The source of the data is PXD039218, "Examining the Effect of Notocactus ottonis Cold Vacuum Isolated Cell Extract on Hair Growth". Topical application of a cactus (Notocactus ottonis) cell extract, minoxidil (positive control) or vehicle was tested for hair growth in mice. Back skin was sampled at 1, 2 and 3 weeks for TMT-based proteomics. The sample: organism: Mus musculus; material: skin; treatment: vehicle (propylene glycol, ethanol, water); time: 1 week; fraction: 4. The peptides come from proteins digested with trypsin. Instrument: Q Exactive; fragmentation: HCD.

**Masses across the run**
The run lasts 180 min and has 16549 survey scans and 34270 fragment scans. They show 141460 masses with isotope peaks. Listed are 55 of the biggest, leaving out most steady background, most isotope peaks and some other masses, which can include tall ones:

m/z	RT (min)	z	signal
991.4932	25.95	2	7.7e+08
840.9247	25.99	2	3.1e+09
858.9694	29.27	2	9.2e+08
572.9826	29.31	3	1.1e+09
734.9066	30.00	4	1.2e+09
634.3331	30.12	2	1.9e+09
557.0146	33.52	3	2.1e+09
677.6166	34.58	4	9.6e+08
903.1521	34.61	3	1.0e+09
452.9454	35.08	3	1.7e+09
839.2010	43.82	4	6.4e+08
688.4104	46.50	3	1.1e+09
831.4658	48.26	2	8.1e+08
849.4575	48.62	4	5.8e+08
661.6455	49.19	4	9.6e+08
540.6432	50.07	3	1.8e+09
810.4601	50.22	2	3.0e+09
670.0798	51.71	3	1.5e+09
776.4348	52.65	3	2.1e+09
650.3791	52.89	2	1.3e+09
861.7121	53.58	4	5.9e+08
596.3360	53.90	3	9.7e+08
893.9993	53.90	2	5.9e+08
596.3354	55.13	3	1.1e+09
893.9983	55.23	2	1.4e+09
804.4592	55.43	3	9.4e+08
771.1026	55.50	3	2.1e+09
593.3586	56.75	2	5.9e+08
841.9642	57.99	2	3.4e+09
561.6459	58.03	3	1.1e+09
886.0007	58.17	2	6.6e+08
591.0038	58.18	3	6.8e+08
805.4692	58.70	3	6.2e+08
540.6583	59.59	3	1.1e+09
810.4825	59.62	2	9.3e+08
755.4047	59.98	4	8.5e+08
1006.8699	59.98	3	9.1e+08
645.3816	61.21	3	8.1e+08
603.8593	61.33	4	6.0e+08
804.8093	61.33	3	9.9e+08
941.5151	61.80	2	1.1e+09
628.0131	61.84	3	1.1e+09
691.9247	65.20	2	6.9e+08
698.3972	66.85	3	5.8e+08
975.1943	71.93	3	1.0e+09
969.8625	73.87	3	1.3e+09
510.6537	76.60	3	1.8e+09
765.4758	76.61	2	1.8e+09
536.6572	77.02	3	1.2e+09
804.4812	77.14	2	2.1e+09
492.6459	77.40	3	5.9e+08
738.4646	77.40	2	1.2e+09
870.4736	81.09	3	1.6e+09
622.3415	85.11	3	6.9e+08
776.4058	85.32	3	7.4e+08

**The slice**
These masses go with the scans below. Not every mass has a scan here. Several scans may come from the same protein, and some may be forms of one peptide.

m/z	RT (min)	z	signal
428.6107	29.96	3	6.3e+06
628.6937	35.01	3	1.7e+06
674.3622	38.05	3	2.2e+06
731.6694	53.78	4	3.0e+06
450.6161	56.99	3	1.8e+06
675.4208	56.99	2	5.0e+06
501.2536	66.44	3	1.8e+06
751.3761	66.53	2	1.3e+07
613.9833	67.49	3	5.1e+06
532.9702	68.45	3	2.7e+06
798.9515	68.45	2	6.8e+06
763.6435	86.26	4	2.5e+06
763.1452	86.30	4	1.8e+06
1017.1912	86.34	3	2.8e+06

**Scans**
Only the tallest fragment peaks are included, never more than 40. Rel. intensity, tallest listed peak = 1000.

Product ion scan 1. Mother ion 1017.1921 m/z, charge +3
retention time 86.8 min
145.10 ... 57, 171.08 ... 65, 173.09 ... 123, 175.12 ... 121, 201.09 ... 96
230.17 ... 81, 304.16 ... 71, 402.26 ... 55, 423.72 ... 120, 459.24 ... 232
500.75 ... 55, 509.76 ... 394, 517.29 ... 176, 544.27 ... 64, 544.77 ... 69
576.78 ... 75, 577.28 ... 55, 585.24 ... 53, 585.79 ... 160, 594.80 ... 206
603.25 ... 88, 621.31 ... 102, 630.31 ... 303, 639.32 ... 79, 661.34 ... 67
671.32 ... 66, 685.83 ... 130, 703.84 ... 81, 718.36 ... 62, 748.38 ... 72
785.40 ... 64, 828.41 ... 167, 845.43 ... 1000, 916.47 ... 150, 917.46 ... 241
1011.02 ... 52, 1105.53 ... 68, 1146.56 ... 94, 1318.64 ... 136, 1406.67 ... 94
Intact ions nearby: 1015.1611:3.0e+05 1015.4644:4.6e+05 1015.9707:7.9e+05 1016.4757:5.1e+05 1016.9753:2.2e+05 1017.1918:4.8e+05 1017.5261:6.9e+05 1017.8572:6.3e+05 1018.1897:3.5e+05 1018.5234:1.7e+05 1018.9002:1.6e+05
What it could be:
1. [TMT6plex]-ATN[Deamidated]GSGQATSTAELLVTAETAPPNFSQR (90%)
From: Titin (Ttn, A2ASS6, Mus musculus)
Fragment ions: 145.10 is int AT-CO | 173.09 is int AT | 175.12 is y1 | 201.09 is int AE | 230.17 is intact tag | 402.26 is b2 | 500.75 is y9-NH3++ | 517.29 is b3 | 661.34 is b5 | 671.32 is int PPNFSQ | 718.36 is b6 | 748.38 is y6 | 828.41 is b7-H2O | 845.43 is y7 | 916.47 is y8 | 917.46 is b8 | 1105.53 is b10 | 1146.56 is y10 | 1318.64 is y12 | 1406.67 is b13

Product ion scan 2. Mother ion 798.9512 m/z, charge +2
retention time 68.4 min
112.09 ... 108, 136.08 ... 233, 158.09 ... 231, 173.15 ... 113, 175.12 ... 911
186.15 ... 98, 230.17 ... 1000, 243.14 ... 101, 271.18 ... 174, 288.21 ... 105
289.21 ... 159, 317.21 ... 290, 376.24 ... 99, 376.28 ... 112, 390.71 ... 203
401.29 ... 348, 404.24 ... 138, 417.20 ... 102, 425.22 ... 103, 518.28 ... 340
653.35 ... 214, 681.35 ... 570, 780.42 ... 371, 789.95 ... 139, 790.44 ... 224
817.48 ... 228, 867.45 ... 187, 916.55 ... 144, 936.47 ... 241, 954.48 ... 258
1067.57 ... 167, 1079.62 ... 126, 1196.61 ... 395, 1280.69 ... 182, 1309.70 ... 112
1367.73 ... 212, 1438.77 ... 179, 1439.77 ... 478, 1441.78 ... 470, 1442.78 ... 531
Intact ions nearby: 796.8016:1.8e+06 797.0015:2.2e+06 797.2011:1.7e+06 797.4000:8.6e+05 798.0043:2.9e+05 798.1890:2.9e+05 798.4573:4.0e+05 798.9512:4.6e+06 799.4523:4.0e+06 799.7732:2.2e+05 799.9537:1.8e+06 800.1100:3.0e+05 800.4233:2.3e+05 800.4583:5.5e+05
What it could be:
1. [TMT6plex]-SSNYVSSLEILR (99%)
From: Titin (Ttn, A2ASS6, Mus musculus)
Fragment ions: 112.09 is immonium R-NH3 | 136.08 is immonium Y | 158.09 is y1-NH3 | 175.12 is y1 | 230.17 is intact tag | 243.14 is int LE | 271.18 is y2-NH3 | 288.21 is y2 | 289.21 is a1 | 317.21 is b1 | 376.24 is a2 | 401.29 is y3 | 404.24 is b2 | 417.20 is int SSLE | 518.28 is b3 | 653.35 is a4 | 681.35 is b4 | 780.42 is b5 | 789.95 is prec-H2O++ | 790.44 is prec-NH3++ | 817.48 is y7 | 867.45 is b6 | 916.55 is y8 | 936.47 is b7-H2O | 954.48 is b7 | 1067.57 is b8 | 1079.62 is y9 | 1196.61 is b9 | 1280.69 is y11 | 1309.70 is b10

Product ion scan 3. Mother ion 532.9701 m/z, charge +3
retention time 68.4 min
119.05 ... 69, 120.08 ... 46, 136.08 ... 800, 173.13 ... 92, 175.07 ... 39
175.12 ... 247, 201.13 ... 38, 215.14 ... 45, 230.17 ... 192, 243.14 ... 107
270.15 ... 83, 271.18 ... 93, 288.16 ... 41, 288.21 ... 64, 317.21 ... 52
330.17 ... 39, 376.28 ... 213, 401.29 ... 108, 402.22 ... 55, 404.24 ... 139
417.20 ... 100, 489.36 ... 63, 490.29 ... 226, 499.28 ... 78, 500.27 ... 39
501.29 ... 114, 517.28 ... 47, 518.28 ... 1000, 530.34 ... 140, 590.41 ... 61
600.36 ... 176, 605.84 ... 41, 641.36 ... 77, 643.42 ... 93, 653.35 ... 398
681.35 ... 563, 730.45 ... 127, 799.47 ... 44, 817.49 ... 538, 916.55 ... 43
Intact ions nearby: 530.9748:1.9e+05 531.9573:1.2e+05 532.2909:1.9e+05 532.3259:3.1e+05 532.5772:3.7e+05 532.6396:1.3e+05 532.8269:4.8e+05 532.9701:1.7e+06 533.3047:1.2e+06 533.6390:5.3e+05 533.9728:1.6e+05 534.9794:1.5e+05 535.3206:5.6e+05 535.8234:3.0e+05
The same neutral mass as scan 2, at another charge and at about the same time. The peaks in common include that scan's b2, b3, b4, y1, y2, y3, y7 and y8.
What it could be:
1. [TMT6plex]-SSNYVSSLEILR (99%)
From: Titin (Ttn, A2ASS6, Mus musculus)
Fragment ions: 136.08 is immonium Y | 173.13 is int SL-CO | 175.07 is int SS | 175.12 is y1 | 201.13 is int SL | 215.14 is int LE-CO | 230.17 is intact tag | 243.14 is int LE | 270.15 is int SSL-H2O | 271.18 is y2-NH3 | 288.16 is int SSL | 288.21 is y2 | 317.21 is b1 | 330.17 is int SLE | 401.29 is y3 | 404.24 is b2 | 417.20 is int SSLE | 490.29 is a3 | 500.27 is b3-H2O | 518.28 is b3 | 530.34 is y4 | 643.42 is y5 | 653.35 is a4 | 681.35 is b4 | 730.45 is y6 | 799.47 is y7-H2O | 817.49 is y7 | 916.55 is y8

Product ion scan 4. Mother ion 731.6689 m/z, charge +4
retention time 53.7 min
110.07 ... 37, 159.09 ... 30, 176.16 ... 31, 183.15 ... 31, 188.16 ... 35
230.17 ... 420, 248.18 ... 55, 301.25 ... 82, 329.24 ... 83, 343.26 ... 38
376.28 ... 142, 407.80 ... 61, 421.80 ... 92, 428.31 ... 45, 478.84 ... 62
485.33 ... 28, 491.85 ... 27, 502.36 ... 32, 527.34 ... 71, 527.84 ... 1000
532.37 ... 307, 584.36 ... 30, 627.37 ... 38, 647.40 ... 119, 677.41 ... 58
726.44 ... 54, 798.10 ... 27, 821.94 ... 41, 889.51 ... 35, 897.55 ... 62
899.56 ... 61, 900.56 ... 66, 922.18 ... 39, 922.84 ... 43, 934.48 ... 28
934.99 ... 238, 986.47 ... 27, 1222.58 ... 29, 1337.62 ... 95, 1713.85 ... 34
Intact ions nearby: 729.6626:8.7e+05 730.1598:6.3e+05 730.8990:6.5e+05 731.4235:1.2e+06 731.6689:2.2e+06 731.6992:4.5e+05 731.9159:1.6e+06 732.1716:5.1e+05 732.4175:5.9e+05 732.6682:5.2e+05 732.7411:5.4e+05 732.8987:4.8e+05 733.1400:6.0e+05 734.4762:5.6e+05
What it could be:
1. [TMT6plex]-VVGK[TMT6plex]PDPEC[Carbamidomethyl]EWYK[TMT6plex]N[Deamidated]GVK[TMT6plex] picked at isotope +1 (85%)
From: Titin (Ttn, A2ASS6, Mus musculus)
Fragment ions: 159.09 is immonium W | 230.17 is intact tag | 301.25 is a1 | 329.24 is b1 | 376.28 is y1 | 421.80 is b4++ | 428.31 is b2 | 485.33 is b3 | 527.84 is b6++ | 532.37 is y3 | 584.36 is y6++ | 627.37 is int GK[TMT6plex]PD | 647.40 is y4 | 677.41 is y7++ | 821.94 is y9++ | 934.99 is y11++

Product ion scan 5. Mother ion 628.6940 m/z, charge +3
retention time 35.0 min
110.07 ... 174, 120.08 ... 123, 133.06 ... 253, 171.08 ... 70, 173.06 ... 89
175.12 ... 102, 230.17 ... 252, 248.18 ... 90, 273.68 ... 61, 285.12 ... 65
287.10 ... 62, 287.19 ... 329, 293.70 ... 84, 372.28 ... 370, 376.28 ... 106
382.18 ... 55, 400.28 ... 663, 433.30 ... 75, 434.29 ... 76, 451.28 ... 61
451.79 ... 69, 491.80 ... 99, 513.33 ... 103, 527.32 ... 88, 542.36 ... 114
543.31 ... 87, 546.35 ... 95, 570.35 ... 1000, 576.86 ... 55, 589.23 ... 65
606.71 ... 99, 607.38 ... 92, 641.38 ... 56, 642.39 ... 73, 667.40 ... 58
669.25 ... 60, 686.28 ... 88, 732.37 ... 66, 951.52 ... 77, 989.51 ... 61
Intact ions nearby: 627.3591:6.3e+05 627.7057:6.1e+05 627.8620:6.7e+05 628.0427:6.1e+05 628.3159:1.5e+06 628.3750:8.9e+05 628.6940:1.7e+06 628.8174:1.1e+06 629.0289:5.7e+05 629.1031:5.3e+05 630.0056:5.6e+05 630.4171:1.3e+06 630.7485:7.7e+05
What it could be:
1. [TMT6plex]-VREPAISAVEQTAQR (90%)
From: Titin (Ttn, A2ASS6, Mus musculus)
Fragment ions: 175.12 is y1 | 230.17 is intact tag | 491.80 is b7++ | 527.32 is b8++ | 576.86 is b9++ | 641.38 is b10++ | 732.37 is y6 | 989.51 is y9

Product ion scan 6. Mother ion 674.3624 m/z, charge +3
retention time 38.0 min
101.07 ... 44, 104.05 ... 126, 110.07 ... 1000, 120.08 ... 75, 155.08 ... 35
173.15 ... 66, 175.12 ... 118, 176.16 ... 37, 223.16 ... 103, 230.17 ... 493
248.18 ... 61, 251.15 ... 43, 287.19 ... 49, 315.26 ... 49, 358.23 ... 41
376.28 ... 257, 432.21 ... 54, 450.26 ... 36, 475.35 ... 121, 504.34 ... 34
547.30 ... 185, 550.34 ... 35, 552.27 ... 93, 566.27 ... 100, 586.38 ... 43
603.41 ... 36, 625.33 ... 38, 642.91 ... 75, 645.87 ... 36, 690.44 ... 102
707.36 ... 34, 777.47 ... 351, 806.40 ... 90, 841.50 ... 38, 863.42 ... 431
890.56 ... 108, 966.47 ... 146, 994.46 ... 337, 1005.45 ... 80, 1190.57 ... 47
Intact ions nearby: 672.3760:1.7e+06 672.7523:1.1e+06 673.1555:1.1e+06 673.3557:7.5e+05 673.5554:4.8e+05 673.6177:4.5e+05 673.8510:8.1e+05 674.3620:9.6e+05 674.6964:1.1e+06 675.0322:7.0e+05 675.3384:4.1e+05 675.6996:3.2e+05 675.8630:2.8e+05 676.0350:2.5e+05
What it could be:
1. [TMT6plex]-TTDQMGMHISSQVK[TMT6plex] (99%)
From: Titin (Ttn, A2ASS6, Mus musculus)
Fragment ions: 101.07 is immonium Q | 104.05 is immonium M | 110.07 is immonium H | 223.16 is int HI-CO | 230.17 is intact tag | 251.15 is int HI | 376.28 is y1 | 475.35 is y2 | 547.30 is b3 | 566.27 is b8++ | 586.38 is y3-NH3 | 603.41 is y3 | 690.44 is y4 | 777.47 is y5 | 806.40 is b5 | 863.42 is b6 | 890.56 is y6 | 966.47 is a7 | 994.46 is b7

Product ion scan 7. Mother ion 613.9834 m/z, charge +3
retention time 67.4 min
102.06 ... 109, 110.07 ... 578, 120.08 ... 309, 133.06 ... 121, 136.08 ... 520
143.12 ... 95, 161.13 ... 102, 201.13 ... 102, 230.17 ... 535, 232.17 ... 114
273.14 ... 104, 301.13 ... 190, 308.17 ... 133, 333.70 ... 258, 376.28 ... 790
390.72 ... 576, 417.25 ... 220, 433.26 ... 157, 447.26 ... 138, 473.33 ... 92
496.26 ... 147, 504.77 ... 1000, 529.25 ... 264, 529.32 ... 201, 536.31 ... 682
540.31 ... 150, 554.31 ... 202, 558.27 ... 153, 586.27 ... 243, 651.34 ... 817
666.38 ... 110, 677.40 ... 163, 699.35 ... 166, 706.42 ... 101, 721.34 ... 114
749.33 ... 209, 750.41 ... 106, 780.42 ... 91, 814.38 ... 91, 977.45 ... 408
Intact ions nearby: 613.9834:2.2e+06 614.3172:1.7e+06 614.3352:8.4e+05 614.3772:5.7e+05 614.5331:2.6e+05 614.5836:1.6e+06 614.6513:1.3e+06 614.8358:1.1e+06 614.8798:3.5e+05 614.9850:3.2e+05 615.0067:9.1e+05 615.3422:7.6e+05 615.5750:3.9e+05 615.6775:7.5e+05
What it could be:
1. YDGIHYLDIVDC[Carbamidomethyl]K[TMT6plex] (99%)
From: Titin (Ttn, A2ASS6, Mus musculus)
Fragment ions: 110.07 is immonium H | 136.08 is immonium Y | 230.17 is intact tag | 273.14 is int HY-CO | 301.13 is int HY | 308.17 is int GIH | 376.28 is y1 | 529.25 is int HYLD | 536.31 is y2 | 558.27 is a5 | 586.27 is b5 | 651.34 is y3 | 721.34 is a6 | 749.33 is b6 | 750.41 is y4 | 977.45 is b8

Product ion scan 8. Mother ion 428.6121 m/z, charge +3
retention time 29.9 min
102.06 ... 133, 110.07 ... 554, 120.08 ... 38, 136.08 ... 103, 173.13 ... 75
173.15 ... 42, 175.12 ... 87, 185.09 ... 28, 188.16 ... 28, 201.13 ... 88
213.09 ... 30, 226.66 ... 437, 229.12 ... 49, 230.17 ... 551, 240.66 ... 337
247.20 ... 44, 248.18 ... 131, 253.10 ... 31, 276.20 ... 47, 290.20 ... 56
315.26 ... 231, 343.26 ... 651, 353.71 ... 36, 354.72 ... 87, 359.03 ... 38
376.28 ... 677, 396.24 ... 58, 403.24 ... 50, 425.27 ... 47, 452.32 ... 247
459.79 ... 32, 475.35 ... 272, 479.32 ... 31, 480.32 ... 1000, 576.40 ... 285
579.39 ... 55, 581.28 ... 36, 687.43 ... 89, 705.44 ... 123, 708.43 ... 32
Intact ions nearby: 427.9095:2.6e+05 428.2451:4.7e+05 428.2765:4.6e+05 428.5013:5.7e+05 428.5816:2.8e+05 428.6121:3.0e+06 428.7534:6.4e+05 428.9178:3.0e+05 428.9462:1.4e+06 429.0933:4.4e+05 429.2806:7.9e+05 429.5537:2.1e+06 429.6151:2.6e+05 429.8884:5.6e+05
What it could be:
1. [TMT6plex]-LHVETVK[TMT6plex] (99%)
From: Titin (Ttn, A2ASS6, Mus musculus)
Fragment ions: 102.06 is immonium E | 110.07 is immonium H | 173.13 is int TV-CO | 201.13 is int TV | 229.12 is int VE | 230.17 is intact tag | 240.66 is b2++ | 290.20 is b3++ | 315.26 is a1 | 343.26 is b1 | 354.72 is b4++ | 376.28 is y1 | 396.24 is b5-H2O++ | 452.32 is a2 | 475.35 is y2 | 480.32 is b2 | 576.40 is y3 | 579.39 is b3 | 687.43 is y4-H2O | 705.44 is y4 | 708.43 is b4

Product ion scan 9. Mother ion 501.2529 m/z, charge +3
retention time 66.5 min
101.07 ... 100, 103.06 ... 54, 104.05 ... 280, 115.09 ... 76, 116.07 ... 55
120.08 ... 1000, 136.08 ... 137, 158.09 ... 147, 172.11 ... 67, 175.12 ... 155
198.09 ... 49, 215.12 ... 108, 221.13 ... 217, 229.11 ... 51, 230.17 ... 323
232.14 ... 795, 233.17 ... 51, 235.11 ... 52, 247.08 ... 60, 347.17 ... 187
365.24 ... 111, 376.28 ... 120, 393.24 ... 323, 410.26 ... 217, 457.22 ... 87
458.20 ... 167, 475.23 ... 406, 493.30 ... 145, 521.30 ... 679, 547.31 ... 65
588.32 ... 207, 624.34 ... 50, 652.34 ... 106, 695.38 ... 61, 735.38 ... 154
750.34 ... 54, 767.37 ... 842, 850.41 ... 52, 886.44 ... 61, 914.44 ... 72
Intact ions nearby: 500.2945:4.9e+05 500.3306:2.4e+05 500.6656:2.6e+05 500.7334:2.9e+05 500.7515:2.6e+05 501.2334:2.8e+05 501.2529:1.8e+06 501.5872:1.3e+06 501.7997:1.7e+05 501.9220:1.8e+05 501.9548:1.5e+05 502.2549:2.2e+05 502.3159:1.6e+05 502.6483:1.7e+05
What it could be:
1. [TMT6plex]-YQMDFLQDGR (99%)
From: Titin (Ttn, A2ASS6, Mus musculus)
Fragment ions: 101.07 is immonium Q | 104.05 is immonium M | 120.08 is immonium F | 136.08 is immonium Y | 158.09 is y1-NH3 | 175.12 is y1 | 215.12 is y2-NH3 | 229.11 is y4-H2O++ | 230.17 is intact tag | 232.14 is y2 | 247.08 is int MD | 347.17 is y3 | 365.24 is a1 | 393.24 is b1 | 457.22 is y4-H2O | 458.20 is y4-NH3 | 475.23 is y4 | 493.30 is a2 | 521.30 is b2 | 588.32 is y5 | 624.34 is a3 | 652.34 is b3 | 735.38 is y6 | 750.34 is b4-NH3 | 767.37 is b4 | 850.41 is y7 | 886.44 is a5 | 914.44 is b5

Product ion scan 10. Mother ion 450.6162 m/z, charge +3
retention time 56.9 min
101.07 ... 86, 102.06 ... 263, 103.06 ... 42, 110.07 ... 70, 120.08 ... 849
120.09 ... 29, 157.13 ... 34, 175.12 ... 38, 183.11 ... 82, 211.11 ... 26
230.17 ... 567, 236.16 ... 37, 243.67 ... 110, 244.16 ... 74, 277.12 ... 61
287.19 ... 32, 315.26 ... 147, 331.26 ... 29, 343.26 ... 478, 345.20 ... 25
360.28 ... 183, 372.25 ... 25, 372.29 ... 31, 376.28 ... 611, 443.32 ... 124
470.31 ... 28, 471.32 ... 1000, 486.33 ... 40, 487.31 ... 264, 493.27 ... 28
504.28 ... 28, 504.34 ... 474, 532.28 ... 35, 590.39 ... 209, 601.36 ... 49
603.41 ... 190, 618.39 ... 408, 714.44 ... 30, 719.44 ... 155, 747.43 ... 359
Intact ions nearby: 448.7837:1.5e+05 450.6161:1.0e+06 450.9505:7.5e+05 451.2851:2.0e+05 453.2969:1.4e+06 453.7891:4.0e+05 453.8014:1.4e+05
What it could be:
1. [TMT6plex]-LQFEVQK[TMT6plex] (99%)
From: Titin (Ttn, A2ASS6, Mus musculus)
Fragment ions: 101.07 is immonium Q | 102.06 is immonium E | 120.08 is immonium F | 230.17 is intact tag | 244.16 is y2-NH3++ | 277.12 is int FE | 315.26 is a1 | 343.26 is b1 | 376.28 is y1 | 443.32 is a2 | 471.32 is b2 | 486.33 is y2-H2O | 487.31 is y2-NH3 | 504.34 is y2 | 590.39 is a3 | 601.36 is b3-NH3 | 603.41 is y3 | 618.39 is b3 | 714.44 is y4-H2O | 719.44 is a4 | 747.43 is b4

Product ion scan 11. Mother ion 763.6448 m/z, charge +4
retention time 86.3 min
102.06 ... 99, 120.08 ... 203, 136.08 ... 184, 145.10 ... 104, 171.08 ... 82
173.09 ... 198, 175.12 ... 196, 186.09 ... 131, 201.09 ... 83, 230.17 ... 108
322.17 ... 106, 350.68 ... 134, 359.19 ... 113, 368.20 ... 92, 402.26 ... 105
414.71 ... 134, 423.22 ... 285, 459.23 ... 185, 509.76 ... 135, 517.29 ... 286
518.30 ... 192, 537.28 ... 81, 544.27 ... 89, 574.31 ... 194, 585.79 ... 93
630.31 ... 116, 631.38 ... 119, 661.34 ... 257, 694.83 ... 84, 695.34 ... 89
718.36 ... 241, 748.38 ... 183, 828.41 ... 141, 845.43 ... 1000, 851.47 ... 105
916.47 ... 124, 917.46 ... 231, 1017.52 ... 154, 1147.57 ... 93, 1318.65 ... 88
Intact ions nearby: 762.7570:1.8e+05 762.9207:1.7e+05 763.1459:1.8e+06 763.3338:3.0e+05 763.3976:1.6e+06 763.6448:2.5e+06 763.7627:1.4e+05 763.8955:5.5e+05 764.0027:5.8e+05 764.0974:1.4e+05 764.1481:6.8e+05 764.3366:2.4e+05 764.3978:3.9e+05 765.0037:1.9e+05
What it could be:
1. [TMT6plex]-ATN[Deamidated]GSGQATSTAELLVTAETAPPNFSQR picked at isotope +2 (90%)
From: Titin (Ttn, A2ASS6, Mus musculus)
Fragment ions: 102.06 is immonium E | 120.08 is immonium F | 145.10 is int AT-CO | 173.09 is int AT | 175.12 is y1 | 186.09 is int GQ | 201.09 is int AE | 230.17 is intact tag | 402.26 is b2 | 414.71 is y7-NH3++ | 423.22 is y7++ | 517.29 is b3 | 537.28 is y4 | 574.31 is b4 | 661.34 is b5 | 718.36 is b6 | 748.38 is y6 | 828.41 is b7-H2O | 845.43 is y7 | 916.47 is y8 | 917.46 is b8 | 1017.52 is y9 | 1318.65 is y12

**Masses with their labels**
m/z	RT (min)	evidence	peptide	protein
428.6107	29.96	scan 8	[TMT6plex]-LHVETVK[TMT6plex]	Ttn
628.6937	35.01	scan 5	[TMT6plex]-VREPAISAVEQTAQR	Ttn
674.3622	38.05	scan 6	[TMT6plex]-TTDQMGMHISSQVK[TMT6plex]	Ttn
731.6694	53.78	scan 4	[TMT6plex]-VVGK[TMT6plex]PDPEC[Carbamidomethyl]EWYK[TMT6plex]N[Deamidated]GVK[TMT6plex] picked at isotope +1	Ttn
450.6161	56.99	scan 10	[TMT6plex]-LQFEVQK[TMT6plex]	Ttn
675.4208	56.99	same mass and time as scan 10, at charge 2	[TMT6plex]-LQFEVQK[TMT6plex]	Ttn
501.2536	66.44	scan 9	[TMT6plex]-YQMDFLQDGR	Ttn
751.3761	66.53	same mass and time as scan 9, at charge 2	[TMT6plex]-YQMDFLQDGR	Ttn
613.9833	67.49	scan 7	YDGIHYLDIVDC[Carbamidomethyl]K[TMT6plex]	Ttn
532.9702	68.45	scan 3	[TMT6plex]-SSNYVSSLEILR	Ttn
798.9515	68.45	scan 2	[TMT6plex]-SSNYVSSLEILR	Ttn
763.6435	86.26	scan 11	[TMT6plex]-ATN[Deamidated]GSGQATSTAELLVTAETAPPNFSQR picked at isotope +2	Ttn
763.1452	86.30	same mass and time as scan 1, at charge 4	[TMT6plex]-ATN[Deamidated]GSGQATSTAELLVTAETAPPNFSQR	Ttn
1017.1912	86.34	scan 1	[TMT6plex]-ATN[Deamidated]GSGQATSTAELLVTAETAPPNFSQR	Ttn

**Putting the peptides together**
- Scans 1, 2, 3, 4, 5, 6, 7, 8, 9, 10 and 11: 9 peptides of Titin (Ttn, A2ASS6, Mus musculus). These scans cover residues 82-109, 437-451, 780-793, 1339-1348, 1897-1909, 1963-1969, 2107-2123, 2796-2802 and 4394-4405 of its 35213 residues.